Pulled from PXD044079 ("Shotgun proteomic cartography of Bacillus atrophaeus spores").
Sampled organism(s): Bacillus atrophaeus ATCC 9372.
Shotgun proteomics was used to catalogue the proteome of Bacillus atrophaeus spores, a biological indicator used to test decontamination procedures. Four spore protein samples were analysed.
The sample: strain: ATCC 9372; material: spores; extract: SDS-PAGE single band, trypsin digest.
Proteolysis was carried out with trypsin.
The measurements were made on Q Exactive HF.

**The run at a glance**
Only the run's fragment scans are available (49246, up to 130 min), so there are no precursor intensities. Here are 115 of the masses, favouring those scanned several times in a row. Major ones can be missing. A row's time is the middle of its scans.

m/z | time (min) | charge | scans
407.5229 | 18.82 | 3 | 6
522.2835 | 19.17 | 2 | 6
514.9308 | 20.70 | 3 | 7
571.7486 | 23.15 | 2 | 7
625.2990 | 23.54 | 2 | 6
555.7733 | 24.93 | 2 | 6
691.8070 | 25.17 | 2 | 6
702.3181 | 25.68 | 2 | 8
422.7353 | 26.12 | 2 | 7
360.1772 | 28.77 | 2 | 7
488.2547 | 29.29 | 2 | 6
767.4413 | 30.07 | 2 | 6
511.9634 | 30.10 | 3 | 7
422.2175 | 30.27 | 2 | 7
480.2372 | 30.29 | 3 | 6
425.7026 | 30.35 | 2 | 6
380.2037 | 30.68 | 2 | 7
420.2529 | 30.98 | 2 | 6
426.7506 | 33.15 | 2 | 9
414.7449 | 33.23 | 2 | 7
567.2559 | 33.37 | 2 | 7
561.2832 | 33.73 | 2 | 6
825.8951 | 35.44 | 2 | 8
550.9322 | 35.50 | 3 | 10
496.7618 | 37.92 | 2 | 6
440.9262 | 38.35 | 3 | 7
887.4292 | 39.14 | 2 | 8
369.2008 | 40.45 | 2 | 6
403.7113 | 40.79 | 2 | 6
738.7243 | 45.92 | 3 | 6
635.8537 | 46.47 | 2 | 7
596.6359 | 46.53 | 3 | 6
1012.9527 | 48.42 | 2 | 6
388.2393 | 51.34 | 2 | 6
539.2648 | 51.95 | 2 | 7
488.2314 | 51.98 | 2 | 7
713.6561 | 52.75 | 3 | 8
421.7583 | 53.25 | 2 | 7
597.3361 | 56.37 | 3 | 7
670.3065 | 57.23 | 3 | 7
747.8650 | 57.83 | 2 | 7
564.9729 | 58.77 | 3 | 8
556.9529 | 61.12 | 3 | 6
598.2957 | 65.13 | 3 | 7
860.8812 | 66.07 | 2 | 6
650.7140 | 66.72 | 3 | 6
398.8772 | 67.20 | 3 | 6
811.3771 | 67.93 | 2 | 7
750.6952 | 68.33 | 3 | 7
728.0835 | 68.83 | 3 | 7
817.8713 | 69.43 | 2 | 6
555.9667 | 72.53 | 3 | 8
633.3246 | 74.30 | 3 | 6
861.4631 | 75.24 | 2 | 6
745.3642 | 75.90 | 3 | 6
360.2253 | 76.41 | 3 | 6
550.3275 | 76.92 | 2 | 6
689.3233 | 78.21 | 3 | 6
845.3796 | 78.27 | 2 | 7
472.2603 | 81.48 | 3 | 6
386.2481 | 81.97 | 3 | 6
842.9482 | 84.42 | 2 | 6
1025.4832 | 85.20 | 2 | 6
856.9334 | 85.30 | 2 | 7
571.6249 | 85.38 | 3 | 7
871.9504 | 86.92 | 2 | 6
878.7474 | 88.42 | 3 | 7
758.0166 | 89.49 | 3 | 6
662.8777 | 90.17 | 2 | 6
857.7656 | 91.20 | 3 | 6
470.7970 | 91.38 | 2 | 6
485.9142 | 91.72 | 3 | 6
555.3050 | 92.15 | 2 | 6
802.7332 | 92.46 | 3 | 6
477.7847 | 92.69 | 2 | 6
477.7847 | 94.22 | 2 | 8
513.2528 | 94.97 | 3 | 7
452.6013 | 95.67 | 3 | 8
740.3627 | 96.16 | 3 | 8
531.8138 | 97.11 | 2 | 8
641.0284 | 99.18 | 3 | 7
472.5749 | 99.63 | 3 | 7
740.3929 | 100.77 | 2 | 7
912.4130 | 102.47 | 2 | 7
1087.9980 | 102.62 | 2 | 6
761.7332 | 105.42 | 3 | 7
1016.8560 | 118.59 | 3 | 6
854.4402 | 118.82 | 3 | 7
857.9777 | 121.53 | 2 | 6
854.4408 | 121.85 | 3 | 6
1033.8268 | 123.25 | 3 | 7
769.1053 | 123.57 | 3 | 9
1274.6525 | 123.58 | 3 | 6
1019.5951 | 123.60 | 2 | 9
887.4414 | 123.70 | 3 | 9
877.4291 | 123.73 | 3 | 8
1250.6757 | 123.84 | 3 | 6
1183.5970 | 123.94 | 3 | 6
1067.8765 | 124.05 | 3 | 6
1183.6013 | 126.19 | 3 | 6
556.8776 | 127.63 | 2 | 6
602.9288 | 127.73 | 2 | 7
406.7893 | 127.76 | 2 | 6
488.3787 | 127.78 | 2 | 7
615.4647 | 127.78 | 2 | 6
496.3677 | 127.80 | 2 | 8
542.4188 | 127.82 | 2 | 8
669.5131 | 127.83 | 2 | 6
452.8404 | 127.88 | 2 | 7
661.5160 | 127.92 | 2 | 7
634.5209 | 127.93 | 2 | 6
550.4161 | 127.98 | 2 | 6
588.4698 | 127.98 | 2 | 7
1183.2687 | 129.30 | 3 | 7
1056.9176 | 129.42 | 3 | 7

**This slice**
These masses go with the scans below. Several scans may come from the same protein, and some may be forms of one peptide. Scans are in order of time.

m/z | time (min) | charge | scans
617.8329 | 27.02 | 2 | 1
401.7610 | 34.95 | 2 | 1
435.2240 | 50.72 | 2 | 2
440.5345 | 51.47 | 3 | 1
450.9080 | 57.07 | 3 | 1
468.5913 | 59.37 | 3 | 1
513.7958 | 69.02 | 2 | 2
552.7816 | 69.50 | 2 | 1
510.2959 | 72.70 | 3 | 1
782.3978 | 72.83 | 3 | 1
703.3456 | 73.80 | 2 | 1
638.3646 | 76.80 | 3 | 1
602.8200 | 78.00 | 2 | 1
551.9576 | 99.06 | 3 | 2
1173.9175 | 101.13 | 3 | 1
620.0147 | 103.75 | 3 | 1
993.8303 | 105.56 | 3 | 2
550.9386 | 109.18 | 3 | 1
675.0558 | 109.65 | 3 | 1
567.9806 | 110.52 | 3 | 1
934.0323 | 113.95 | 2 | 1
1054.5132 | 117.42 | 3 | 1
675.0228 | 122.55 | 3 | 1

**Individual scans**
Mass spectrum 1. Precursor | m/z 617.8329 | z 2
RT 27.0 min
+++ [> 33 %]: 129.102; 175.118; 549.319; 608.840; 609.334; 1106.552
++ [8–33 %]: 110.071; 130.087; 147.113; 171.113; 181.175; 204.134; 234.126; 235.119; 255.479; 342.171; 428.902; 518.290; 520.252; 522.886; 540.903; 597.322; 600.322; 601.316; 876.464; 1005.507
Possible sequences: {"KTESGTISLNGK": "99%"}
Assignments: y1-H2O 129.102 | y1-NH3 130.087 | y1 147.113 | y2 204.134 | b3-NH3 342.171 | y5 518.290 | prec-H2O^2+ 608.840 | prec-NH3^2+ 609.334 | y9 876.464 | y10 1005.507 | y11 1106.552

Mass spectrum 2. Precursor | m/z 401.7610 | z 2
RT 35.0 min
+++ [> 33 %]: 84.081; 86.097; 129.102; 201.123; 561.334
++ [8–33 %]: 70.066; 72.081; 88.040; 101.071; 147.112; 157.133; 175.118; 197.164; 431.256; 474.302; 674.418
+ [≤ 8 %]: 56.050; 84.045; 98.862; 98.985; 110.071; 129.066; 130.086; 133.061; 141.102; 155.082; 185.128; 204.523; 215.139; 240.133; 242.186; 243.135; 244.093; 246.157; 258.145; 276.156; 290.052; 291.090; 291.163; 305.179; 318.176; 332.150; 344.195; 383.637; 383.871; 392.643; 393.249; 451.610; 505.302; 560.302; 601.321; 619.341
Possible sequences: {"KLSLSVR": "90%"}
Assignments: immonium V 72.081 | immonium K-NH3 84.081 | immonium L/I 86.097 | y1 175.118 | b2 242.186 | y3-NH3 344.195 | prec-NH3^2+ 393.249 | y4 474.302 | y5 561.334 | y6 674.418

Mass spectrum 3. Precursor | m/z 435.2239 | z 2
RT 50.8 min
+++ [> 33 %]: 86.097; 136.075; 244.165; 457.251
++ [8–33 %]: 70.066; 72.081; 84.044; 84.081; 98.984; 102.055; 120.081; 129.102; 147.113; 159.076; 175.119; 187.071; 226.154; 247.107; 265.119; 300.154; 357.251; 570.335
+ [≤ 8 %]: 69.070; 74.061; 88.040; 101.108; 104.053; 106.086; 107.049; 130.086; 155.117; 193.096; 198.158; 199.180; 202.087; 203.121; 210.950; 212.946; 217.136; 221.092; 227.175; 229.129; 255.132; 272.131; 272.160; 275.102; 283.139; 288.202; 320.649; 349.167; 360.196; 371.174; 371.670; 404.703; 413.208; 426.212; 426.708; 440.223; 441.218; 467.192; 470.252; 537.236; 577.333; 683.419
Possible sequences: {"EYGYIPK": "98%"}
Assignments: immonium P 70.066 | immonium E-H2O 84.044 | immonium K-NH3 84.081 | immonium L/I 86.097 | immonium K 101.108 | a1 102.055 | y1-H2O 129.102 | y1-NH3 130.086 | immonium Y 136.075 | y1 147.113 | y2-H2O 226.154 | y2 244.165 | a2 265.119 | b2-H2O 275.102 | y3 357.251 | prec-H2O^2+ 426.212 | prec-NH3^2+ 426.708 | y5 577.333
Further peaks fit a co-eluting peptide: DAILPGQR, 2+, precursor 435.25. Ions: y1 175.119 | b2 187.071 | b3 300.154 | y4 457.251 | y5 570.335 | y6 683.419

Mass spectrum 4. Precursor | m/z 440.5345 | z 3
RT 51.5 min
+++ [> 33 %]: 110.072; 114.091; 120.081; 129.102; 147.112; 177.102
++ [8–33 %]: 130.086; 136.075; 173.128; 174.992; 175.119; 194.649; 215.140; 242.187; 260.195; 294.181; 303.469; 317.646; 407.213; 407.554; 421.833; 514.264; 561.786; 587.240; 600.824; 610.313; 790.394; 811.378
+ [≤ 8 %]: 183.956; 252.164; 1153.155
Possible sequences: not identified

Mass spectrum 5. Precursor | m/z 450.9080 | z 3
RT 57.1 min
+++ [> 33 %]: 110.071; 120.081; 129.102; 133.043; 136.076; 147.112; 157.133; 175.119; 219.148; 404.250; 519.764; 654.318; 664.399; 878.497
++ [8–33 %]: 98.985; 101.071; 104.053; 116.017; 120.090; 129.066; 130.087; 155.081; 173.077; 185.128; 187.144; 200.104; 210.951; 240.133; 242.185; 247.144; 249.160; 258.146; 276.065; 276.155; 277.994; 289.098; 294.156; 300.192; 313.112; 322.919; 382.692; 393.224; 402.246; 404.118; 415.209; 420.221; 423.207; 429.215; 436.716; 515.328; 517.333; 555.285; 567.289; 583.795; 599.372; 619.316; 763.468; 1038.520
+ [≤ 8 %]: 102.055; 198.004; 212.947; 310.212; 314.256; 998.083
Possible sequences: {"IAGAC[Carbamidomethyl]DVFIKEK": "99%"}
Assignments: immonium E 102.055 | immonium F 120.081 | y1-H2O 129.102 | y1-NH3 130.087 | immonium C(cam) 133.043 | y1 147.112 | a2 157.133 | b2 185.128 | internal AGA 200.104 | y2-H2O 258.146 | y2 276.155 | internal GAC[Carbamidomethyl] 289.098 | y3 404.250 | y4 517.333 | y8^2+ 519.764 | y9^2+ 555.285 | y10^2+ 583.795 | y11^2+ 619.316 | y5 664.399 | y6 763.468 | y7 878.497 | y8 1038.520

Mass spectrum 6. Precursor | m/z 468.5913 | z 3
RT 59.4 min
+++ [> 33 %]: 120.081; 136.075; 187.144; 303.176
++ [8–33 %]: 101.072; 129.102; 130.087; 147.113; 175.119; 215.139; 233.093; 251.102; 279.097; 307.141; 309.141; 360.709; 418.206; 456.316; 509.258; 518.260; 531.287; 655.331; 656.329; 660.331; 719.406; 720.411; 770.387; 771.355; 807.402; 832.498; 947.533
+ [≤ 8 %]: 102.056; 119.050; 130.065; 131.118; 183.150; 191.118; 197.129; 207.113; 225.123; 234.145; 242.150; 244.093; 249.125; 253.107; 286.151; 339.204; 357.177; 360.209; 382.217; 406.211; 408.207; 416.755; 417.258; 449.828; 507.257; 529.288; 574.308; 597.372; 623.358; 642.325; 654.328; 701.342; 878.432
Possible sequences: {"AKQVVAFEIDQR": "99%"}
Assignments: immonium Q 101.072 | immonium E 102.056 | immonium F 120.081 | y1 175.119 | y2-NH3 286.151 | y2 303.176 | internal IDQ 357.177 | y3 418.206 | y4 531.287 | b6 597.372 | y5-H2O 642.325 | y5 660.331 | y6 807.402 | y7 878.432

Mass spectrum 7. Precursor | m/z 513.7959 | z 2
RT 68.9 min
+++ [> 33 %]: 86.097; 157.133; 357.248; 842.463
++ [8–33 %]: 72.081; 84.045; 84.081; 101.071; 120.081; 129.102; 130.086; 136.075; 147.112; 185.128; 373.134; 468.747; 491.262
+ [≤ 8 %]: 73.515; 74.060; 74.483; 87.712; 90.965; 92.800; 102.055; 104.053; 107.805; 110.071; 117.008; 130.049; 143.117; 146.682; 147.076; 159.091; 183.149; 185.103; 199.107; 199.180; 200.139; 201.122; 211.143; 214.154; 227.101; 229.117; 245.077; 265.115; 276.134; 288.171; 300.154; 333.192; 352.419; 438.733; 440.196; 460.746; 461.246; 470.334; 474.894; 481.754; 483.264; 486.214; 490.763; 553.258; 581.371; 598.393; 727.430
Possible sequences: {"ALDEQIPLK": "99%"}
Assignments: immonium E-H2O 84.045 | immonium K-NH3 84.081 | immonium L/I 86.097 | immonium Q 101.071 | immonium E 102.055 | y1-H2O 129.102 | y1-NH3 130.086 | y1 147.112 | a2 157.133 | internal IP-CO 183.149 | b2 185.128 | internal LD-CO 201.122 | internal IP 211.143 | internal LD 229.117 | internal DE 245.077 | b3 300.154 | y3 357.248 | internal DEQ 373.134 | y4 470.334 | y5-NH3 581.371 | y5 598.393 | y6 727.430 | y7 842.463

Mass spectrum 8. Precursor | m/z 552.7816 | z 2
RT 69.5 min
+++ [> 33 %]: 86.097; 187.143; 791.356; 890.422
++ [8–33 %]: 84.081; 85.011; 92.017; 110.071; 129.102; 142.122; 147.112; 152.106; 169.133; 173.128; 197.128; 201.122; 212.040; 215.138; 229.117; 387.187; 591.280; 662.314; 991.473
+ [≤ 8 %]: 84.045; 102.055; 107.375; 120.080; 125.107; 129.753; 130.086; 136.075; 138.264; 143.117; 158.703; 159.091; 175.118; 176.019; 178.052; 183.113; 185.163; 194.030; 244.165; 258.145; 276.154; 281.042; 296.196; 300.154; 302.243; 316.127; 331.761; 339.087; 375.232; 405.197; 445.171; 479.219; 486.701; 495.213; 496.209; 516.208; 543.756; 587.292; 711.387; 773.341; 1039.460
Possible sequences: {"LTVEAWEEK": "99%"}
Assignments: immonium E-H2O 84.045 | immonium K-NH3 84.081 | immonium L/I 86.097 | immonium E 102.055 | y1-H2O 129.102 | y1-NH3 130.086 | y1 147.112 | immonium W 159.091 | internal TV-CO 173.128 | internal TV-H2O 183.113 | a2 187.143 | b2-H2O 197.128 | internal TV 201.122 | b2 215.138 | internal VE 229.117 | y2-H2O 258.145 | y2 276.154 | b3-H2O 296.196 | internal VEA 300.154 | internal WE 316.127 | y3-H2O 387.187 | y3 405.197 | internal WEE 445.171 | internal EAWE 516.208 | y4 591.280 | y5 662.314 | y6-H2O 773.341 | y6 791.356 | y7 890.422 | y8 991.473

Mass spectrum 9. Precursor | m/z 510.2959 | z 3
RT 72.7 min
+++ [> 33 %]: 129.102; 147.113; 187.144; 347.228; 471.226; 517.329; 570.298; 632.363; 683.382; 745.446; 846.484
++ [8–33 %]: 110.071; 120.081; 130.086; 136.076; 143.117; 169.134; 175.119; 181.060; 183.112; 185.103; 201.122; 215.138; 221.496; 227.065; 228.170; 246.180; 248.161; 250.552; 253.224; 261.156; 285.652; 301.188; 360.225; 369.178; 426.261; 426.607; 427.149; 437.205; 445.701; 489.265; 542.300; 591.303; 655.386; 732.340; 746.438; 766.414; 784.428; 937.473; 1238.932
Possible sequences: {"QRGEVLTLDAVTVK": "99%"}
Assignments: y1-H2O 129.102 | y1-NH3 130.086 | y1 147.113 | internal VT-H2O 183.112 | internal VT 201.122 | y4-NH3^2+ 215.138 | y2-H2O 228.170 | y2 246.180 | b5^2+ 285.652 | y3 347.228 | b4 471.226 | y5 517.329 | b10^2+ 542.300 | b5 570.298 | y6 632.363 | a6 655.386 | b6 683.382 | y7 745.446 | b7-H2O 766.414 | b7 784.428 | y8 846.484

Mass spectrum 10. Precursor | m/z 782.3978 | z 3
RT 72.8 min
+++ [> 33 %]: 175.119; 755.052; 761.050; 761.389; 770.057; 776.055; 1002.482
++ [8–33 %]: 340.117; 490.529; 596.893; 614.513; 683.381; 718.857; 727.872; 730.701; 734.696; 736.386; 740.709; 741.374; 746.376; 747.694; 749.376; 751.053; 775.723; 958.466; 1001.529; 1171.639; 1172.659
Possible sequences: unidentified

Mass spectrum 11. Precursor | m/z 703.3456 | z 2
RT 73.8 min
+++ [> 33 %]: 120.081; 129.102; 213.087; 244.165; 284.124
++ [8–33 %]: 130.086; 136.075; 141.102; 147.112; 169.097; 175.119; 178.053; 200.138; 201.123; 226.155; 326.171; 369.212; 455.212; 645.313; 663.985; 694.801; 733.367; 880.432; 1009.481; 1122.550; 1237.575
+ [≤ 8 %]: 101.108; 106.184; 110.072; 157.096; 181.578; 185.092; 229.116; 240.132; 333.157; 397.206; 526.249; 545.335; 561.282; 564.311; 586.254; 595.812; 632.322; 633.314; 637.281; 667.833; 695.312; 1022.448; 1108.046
Possible sequences: {"APDIEFTATTDPK": "99%"}
Assignments: immonium K 101.108 | immonium F 120.081 | y1-H2O 129.102 | y1-NH3 130.086 | a2 141.102 | y1 147.112 | b2 169.097 | internal PD-CO 185.092 | internal DI-CO 201.123 | internal PD 213.087 | y2-H2O 226.155 | internal DI 229.116 | y2 244.165 | b3 284.124 | internal PDI 326.171 | a4 369.212 | b4 397.206 | internal PDIE 455.212 | b5 526.249 | y5 561.282 | y6 632.322 | y12^2+ 667.833 | y7 733.367 | y8 880.432 | y9 1009.481 | y10 1122.550 | y11 1237.575

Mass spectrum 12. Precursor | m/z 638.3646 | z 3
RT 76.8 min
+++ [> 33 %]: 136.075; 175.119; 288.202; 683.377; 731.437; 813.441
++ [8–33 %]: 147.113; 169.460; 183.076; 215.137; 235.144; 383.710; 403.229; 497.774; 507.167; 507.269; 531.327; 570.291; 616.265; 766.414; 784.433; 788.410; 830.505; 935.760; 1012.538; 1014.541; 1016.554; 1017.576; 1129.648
Compared with scan 9, the neutral mass is about 384.21 Da heavier. The peaks in common include that scan's b5, b6 and b7. Shifted by that mass: that scan's y1 to 531.327 (y4 here), y3 to 731.437 (y6 here), y6 to 1016.554 (y9 here), y7 to 1129.648 (y10 here).
Possible sequences: {"QRGEVLTLDAVTVKDIR": "99%"}
Assignments: y1 175.119 | internal LT 215.137 | y2 288.202 | b7-H2O^2+ 383.710 | y3 403.229 | b9-H2O^2+ 497.774 | y4 531.327 | b5 570.291 | b6 683.377 | y6 731.437 | b7-H2O 766.414 | b7 784.433 | b15^2+ 813.441 | y7 830.505 | b9 1012.538 | y9 1016.554 | y10 1129.648

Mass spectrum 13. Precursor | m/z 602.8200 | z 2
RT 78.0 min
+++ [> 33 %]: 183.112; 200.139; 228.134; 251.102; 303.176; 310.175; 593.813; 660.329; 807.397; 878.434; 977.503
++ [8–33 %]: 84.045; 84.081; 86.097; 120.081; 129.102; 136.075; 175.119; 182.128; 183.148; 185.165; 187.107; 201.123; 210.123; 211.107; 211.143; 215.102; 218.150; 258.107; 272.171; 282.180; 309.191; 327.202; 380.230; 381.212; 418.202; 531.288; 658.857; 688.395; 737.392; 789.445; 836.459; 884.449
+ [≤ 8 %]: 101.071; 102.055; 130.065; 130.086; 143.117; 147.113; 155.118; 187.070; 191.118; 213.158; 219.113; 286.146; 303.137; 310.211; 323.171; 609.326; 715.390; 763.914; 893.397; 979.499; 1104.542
Relative to scan 6, the neutral mass is about 199.13 Da lighter. Recurring here: that scan's y1, y2, y3, y4, y5, y6 and y7.
Possible sequences: {"QVVAFEIDQR": "99%"}
Assignments: immonium E-H2O 84.045 | immonium L/I 86.097 | a1 101.071 | immonium E 102.055 | immonium F 120.081 | y1 175.119 | internal AF-CO 191.118 | a2 200.139 | b2-H2O 210.123 | b2-NH3 211.107 | internal AF 219.113 | b2 228.134 | y2 303.176 | b3-H2O 309.191 | b3-NH3 310.175 | b3 327.202 | b4-H2O 380.230 | b4-NH3 381.212 | y3 418.202 | y4 531.288 | prec-H2O^2+ 593.813 | y5 660.329 | y6 807.397 | y7 878.434 | b8-H2O 884.449 | y8 977.503

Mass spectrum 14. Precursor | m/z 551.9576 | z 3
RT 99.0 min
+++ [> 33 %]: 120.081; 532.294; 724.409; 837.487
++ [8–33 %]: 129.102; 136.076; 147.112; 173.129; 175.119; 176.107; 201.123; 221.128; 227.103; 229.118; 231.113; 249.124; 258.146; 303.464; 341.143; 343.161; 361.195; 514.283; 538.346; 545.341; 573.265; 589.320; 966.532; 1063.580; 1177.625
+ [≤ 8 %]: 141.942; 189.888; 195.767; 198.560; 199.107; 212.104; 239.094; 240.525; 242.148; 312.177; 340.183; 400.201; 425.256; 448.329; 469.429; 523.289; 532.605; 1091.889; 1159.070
Possible sequences: {"FTVENPEIGELLHR": "99%"}
Assignments: immonium F 120.081 | internal TV-CO 173.129 | y1 175.119 | internal PE-CO 199.107 | internal TV 201.123 | internal NP 212.104 | a2 221.128 | internal PE 227.103 | internal VE 229.118 | b2-H2O 231.113 | b2 249.124 | y2 312.177 | internal PEI 340.183 | internal ENP 341.143 | internal VEN 343.161 | y3 425.256 | y9-H2O^2+ 523.289 | y9^2+ 532.294 | y4 538.346 | b5-H2O 573.265 | y10^2+ 589.320 | y6 724.409 | y7 837.487 | y8 966.532 | y9 1063.580 | y10 1177.625

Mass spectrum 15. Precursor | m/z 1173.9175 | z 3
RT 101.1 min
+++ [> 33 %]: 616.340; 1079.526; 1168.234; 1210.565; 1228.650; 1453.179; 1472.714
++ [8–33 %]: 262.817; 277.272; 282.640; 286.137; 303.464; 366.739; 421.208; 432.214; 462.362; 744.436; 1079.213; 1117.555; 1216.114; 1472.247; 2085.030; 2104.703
Possible sequences: no confident match

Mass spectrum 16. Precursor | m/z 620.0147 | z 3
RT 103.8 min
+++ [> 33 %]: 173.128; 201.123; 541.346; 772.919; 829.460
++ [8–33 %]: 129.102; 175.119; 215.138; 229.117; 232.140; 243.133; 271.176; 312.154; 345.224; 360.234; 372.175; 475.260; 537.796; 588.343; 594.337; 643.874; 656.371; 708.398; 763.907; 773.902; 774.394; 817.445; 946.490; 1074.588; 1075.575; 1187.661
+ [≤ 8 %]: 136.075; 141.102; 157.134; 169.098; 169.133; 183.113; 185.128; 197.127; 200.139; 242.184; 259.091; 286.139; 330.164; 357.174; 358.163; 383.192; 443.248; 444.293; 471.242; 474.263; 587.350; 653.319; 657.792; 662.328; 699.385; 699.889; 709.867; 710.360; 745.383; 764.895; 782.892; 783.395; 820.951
Possible sequences: {"SIIEEVLKETQIDGKR": "99%"}
Assignments: a2 173.128 | y1 175.119 | b2-H2O 183.113 | b2 201.123 | internal IE-CO 215.138 | internal EV 229.117 | internal LK 242.184 | internal IE 243.133 | internal EE 259.091 | internal IDG 286.139 | internal QID 357.174 | internal EEV 358.163 | y3 360.234 | internal IEE 372.175 | b4 443.248 | internal IEEV 471.242 | y4 475.260 | y9^2+ 537.796 | y5 588.343 | y10^2+ 594.337 | y11^2+ 643.874 | y6-NH3 699.385 | y12-NH3^2+ 699.889 | y12^2+ 708.398 | y13-H2O^2+ 763.907 | y13^2+ 772.919 | y7 817.445 | y14-NH3^2+ 820.951 | y14^2+ 829.460 | y8 946.490 | y9 1074.588 | y10 1187.661

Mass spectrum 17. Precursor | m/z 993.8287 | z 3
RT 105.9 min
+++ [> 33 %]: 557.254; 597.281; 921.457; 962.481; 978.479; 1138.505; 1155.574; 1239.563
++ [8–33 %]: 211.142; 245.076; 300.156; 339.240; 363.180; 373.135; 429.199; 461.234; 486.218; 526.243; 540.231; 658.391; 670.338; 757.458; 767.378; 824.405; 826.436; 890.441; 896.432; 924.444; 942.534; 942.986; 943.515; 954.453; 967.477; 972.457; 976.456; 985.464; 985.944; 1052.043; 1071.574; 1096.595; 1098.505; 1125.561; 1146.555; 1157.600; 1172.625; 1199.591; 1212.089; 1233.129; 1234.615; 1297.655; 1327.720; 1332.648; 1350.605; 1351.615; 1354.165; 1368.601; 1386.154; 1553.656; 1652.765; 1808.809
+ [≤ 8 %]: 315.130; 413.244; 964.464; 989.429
Possible sequences: {"ALDEQIPLKYGVVGQETC[Carbamidomethyl]GPGGIAYGMR": "99%"}
Assignments: internal IP 211.142 | internal DE 245.076 | b3 300.156 | internal GQE 315.130 | internal PLK 339.240 | y3 363.180 | internal DEQ 373.135 | b4 429.199 | y9^2+ 461.234 | internal LDEQ 486.218 | y4 526.243 | b5-NH3 540.231 | b5 557.254 | y5 597.281 | internal PLKYGV 658.391 | b6 670.338 | y8 824.405 | y9 921.457 | y10 978.479 | y11 1138.505 | y22-H2O^2+ 1146.555 | y22^2+ 1155.574 | y12 1239.563 | b12 1327.720 | y13-H2O 1350.605 | y13-H2O M+1 1351.615 | y13 1368.601 | y16 1652.765

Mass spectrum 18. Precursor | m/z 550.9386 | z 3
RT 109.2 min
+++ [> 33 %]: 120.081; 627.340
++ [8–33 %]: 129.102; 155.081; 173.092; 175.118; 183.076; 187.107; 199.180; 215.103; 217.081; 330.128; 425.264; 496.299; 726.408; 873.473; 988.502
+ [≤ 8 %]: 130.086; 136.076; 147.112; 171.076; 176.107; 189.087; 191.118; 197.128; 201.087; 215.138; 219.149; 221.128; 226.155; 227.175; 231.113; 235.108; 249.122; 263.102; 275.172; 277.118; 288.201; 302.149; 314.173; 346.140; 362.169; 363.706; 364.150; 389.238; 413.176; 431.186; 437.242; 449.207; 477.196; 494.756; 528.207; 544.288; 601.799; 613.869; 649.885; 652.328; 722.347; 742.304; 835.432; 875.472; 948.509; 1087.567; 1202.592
Possible sequences: {"EAFTDVDFVMAHIR": "99%"}
Assignments: immonium F 120.081 | a2 173.092 | y1 175.118 | b2-H2O 183.076 | internal DV-CO 187.107 | internal TD-CO 189.087 | b2 201.087 | internal DV 215.103 | internal TD 217.081 | internal FT-CO 221.128 | internal FT-H2O 231.113 | internal DF-CO 235.108 | internal FT 249.122 | internal DF 263.102 | y2 288.201 | y5^2+ 314.173 | internal DVD 330.128 | internal FTD-H2O 346.140 | internal VDF 362.169 | y6^2+ 363.706 | internal FTD 364.150 | y3 425.264 | b4-H2O 431.186 | y7^2+ 437.242 | b4 449.207 | internal DVDF 477.196 | y8^2+ 494.756 | y4 496.299 | y9^2+ 544.288 | y10^2+ 601.799 | y5 627.340 | y11^2+ 652.328 | y6 726.408 | y7 873.473 | y8 988.502 | y9 1087.567 | y10 1202.592

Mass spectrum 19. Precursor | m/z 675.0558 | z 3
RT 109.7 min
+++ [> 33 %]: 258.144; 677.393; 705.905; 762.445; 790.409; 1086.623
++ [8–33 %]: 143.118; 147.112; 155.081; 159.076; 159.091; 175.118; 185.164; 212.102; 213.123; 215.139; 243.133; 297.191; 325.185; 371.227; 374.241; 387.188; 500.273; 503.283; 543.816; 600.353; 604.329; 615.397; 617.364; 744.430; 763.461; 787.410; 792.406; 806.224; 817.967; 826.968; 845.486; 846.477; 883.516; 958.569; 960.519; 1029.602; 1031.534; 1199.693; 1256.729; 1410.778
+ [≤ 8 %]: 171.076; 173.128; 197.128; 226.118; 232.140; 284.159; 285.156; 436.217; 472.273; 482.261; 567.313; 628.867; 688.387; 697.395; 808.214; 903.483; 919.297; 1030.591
Possible sequences: {"TGVIEIGPGIGALTEQLAKR": "99%"}
Assignments: internal GP 155.081 | b2 159.076 | y1 175.118 | internal LT-H2O 197.128 | internal GPG 212.102 | internal LT 215.139 | internal IE 243.133 | b3 258.144 | internal IGPG 325.185 | b4 371.227 | a5 472.273 | b5-H2O 482.261 | b5 500.273 | y10^2+ 543.816 | y11^2+ 600.353 | y5 615.397 | y12^2+ 628.867 | y13^2+ 677.393 | y14-NH3^2+ 697.395 | y14^2+ 705.905 | y6 744.430 | y15^2+ 762.445 | y16-H2O^2+ 817.967 | y16^2+ 826.968 | y7 845.486 | y17^2+ 883.516 | y8 958.569 | y9 1029.602 | y10 1086.623 | y12 1256.729

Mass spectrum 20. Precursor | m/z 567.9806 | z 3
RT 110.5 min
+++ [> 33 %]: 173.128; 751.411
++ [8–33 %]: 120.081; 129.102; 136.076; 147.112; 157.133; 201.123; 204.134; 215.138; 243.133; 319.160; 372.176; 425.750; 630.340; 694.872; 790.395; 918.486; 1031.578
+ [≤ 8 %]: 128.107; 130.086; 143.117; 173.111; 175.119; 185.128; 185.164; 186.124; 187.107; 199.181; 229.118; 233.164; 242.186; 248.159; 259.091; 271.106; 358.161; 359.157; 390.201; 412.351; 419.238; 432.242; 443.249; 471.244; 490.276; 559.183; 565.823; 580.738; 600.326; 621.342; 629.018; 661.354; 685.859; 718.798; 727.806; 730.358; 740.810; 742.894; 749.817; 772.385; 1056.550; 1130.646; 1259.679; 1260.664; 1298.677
Relative to scan 16, this peptide measures about 156.10 Da lighter. Shared peaks include that scan's b2 and b4. Moved by the same mass: scan 16's y3 to 204.134 (y2 here), y4 to 319.160 (y3 here), y5 to 432.242 (y4 here), y7 to 661.354 (y6 here), y8 to 790.395 (y7 here).
Possible sequences: {"SIIEEVLKETQIDGK": "99%"}
Assignments: y1-H2O 129.102 | y1-NH3 130.086 | y1 147.112 | a2 173.128 | y2-H2O 186.124 | y2-NH3 187.107 | b2 201.123 | y2 204.134 | internal IE-CO 215.138 | internal EV 229.118 | internal LK 242.186 | internal IE 243.133 | internal EE 259.091 | y3 319.160 | internal EEV 358.161 | internal ETQ 359.157 | internal IEE 372.176 | y4 432.242 | b4 443.249 | internal IEEV 471.244 | y10^2+ 565.823 | y11-H2O^2+ 621.342 | y11^2+ 630.340 | y6 661.354 | y12-H2O^2+ 685.859 | y12^2+ 694.872 | y13-NH3^2+ 742.894 | y13^2+ 751.411 | y7-H2O 772.385 | y7 790.395 | y8 918.486 | y9 1031.578 | y10 1130.646 | y11 1259.679

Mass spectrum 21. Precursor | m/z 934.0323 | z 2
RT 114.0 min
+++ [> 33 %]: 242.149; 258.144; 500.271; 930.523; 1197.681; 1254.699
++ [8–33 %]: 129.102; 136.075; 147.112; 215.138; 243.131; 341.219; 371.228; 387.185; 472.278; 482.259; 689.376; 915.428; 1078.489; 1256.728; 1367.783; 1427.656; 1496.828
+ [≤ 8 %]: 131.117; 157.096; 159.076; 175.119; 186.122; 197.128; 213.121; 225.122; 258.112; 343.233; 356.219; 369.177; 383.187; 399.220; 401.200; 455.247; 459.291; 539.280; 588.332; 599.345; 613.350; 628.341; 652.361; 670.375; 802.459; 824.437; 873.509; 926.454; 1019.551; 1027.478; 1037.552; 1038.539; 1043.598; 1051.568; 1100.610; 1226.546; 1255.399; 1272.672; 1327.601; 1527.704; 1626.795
Compared with scan 19, the neutral mass is about 156.10 Da lighter. The peaks in common include that scan's b2, b3, b4 and b5. Moved by the same mass: scan 19's y5 to 459.291 (y4 here), y6 to 588.332 (y5 here), y7 to 689.376 (y6 here), y8 to 802.459 (y7 here), y9 to 873.509 (y8 here).
Possible sequences: {"TGVIEIGPGIGALTEQLAK": "99%"}
Assignments: y1-H2O 129.102 | y1 147.112 | internal GV 157.096 | b2 159.076 | internal LT-H2O 197.128 | internal LT 215.138 | internal IE-H2O 225.122 | internal QL 242.149 | internal IE 243.131 | b3 258.144 | a4 343.233 | internal IEI 356.219 | b4 371.228 | internal GVIE 399.220 | y4 459.291 | a5 472.278 | b5-H2O 482.259 | b5 500.271 | y5 588.332 | y12^2+ 599.345 | b6 613.350 | b7-H2O 652.361 | b7 670.375 | y6 689.376 | y7 802.459 | b9 824.437 | y8 873.509 | y9 930.523 | y10 1043.598 | y11 1100.610 | y12 1197.681 | y13 1254.699 | y14 1367.783 | y15 1496.828

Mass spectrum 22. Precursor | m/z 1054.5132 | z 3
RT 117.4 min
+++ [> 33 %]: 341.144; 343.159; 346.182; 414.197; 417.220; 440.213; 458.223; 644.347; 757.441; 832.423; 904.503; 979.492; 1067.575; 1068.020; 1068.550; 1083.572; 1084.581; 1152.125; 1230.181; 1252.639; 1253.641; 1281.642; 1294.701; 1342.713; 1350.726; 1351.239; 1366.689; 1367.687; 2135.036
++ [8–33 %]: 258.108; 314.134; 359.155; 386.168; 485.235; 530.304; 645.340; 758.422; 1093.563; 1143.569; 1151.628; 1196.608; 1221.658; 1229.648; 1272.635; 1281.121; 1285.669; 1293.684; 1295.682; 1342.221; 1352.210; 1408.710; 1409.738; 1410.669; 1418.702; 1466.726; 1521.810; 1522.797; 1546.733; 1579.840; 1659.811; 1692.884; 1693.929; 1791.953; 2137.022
Possible sequences: {"DVQAADPDTLPNTYLQYYLFPDDMVKK isolated at M+1": "90%"}
Assignments: b3 343.159 | b4 414.197 | b5 485.235 | y7 832.423 | y8 979.492 | y17^2+ 1068.020 | y21-NH3^2+ 1272.635 | y21^2+ 1281.121 | y11 1418.702 | y12 1546.733 | y17 2135.036

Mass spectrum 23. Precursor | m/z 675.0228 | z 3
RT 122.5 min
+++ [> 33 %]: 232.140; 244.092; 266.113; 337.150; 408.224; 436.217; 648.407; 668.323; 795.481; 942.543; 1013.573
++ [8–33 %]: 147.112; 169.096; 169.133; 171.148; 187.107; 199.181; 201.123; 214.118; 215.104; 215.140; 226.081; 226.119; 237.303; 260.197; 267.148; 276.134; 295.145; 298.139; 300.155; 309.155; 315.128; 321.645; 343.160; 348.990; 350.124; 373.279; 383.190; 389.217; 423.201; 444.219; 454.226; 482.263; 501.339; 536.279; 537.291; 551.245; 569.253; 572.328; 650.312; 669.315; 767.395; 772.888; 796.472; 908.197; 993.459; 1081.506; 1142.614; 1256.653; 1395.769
Possible sequences: {"EGPAVDVVNEAFFFQLIK": "99%"}
Assignments: y1 147.112 | internal PA 169.096 | internal VD-CO 187.107 | internal VN 214.118 | internal VD 215.104 | internal NE-H2O 226.081 | internal GPA 226.119 | internal NE 244.092 | y2 260.197 | b3-H2O 266.113 | internal FF-CO 267.148 | internal FQ 276.134 | internal FF 295.145 | internal NEA 315.128 | b4-H2O 337.150 | internal VNE 343.160 | y3 373.279 | internal PAVD 383.190 | internal FQL 389.217 | internal FFQ 423.201 | b5-H2O 436.217 | b5 454.226 | y4 501.339 | b6-H2O 551.245 | b6 569.253 | y5 648.407 | b7-H2O 650.312 | b7 668.323 | b8 767.395 | y6 795.481 | y7 942.543 | b10-NH3 993.459 | y8 1013.573 | b11 1081.506 | y9 1142.614 | y10 1256.653

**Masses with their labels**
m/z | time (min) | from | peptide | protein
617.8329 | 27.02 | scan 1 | KTESGTISLNGK | Carbohydrate ABC transporter (ATP-binding protein) (A0ABN3ZH58)
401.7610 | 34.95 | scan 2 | KLSLSVR | Carbohydrate ABC transporter (ATP-binding protein) (A0ABN3ZH58)
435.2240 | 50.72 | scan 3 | EYGYIPK | 6-phospho-alpha-glucosidase (A0ABN3Z6S0)
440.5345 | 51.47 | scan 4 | no label | -
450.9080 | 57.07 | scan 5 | IAGAC[Carbamidomethyl]DVFIKEK | 6-phospho-alpha-glucosidase (A0ABN3Z6S0)
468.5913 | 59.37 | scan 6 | AKQVVAFEIDQR | ksgA
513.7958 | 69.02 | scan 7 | ALDEQIPLK | 6-phospho-alpha-glucosidase (A0ABN3Z6S0)
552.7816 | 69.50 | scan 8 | LTVEAWEEK | 6-phospho-alpha-glucosidase (A0ABN3Z6S0)
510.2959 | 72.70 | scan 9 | QRGEVLTLDAVTVK | Carbohydrate ABC transporter (ATP-binding protein) (A0ABN3ZH58)
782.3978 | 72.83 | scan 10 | no label | -
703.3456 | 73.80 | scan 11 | APDIEFTATTDPK | 6-phospho-alpha-glucosidase (A0ABN3Z6S0)
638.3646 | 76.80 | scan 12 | QRGEVLTLDAVTVKDIR | Carbohydrate ABC transporter (ATP-binding protein) (A0ABN3ZH58)
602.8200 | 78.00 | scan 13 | QVVAFEIDQR | ksgA
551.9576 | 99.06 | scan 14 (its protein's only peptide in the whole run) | FTVENPEIGELLHR | Uncharacterized protein (A0ABN3ZDC4) (rests on one peptide)
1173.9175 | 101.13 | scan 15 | no label | -
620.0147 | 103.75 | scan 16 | SIIEEVLKETQIDGKR | ksgA
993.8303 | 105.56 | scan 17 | ALDEQIPLKYGVVGQETC[Carbamidomethyl]GPGGIAYGMR | 6-phospho-alpha-glucosidase (A0ABN3Z6S0)
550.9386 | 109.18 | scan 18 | EAFTDVDFVMAHIR | 6-phospho-alpha-glucosidase (A0ABN3Z6S0)
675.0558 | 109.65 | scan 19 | TGVIEIGPGIGALTEQLAKR | ksgA
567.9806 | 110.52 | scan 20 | SIIEEVLKETQIDGK | ksgA
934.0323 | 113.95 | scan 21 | TGVIEIGPGIGALTEQLAK | ksgA
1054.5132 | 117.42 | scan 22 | DVQAADPDTLPNTYLQYYLFPDDMVKK isolated at M+1 | 6-phospho-alpha-glucosidase (A0ABN3Z6S0)
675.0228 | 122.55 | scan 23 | EGPAVDVVNEAFFFQLIK | ksgA

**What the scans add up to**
- Scans 1, 2, 9 and 12: 4 peptides of Carbohydrate ABC transporter (ATP-binding protein) (BATR1942_13625, A0ABN3ZH58). These scans cover residues 252-268, 275-281 and 308-319 of its 510 residues.
- Scans 3, 5, 7, 8, 11, 17, 18 and 22: 8 peptides of 6-phospho-alpha-glucosidase (BATR1942_01695, A0ABN3Z6S0). These scans cover residues 50-88, 96-123, 227-233, 252-278 and 394-402 of its 449 residues.
- Scans 6, 13, 16, 19, 20, 21 and 23: 7 peptides of Ribosomal RNA small subunit methyltransferase A (ksgA, A0ABM5M3K5). These scans cover residues 50-81, 212-229 and 255-270 of its 292 residues.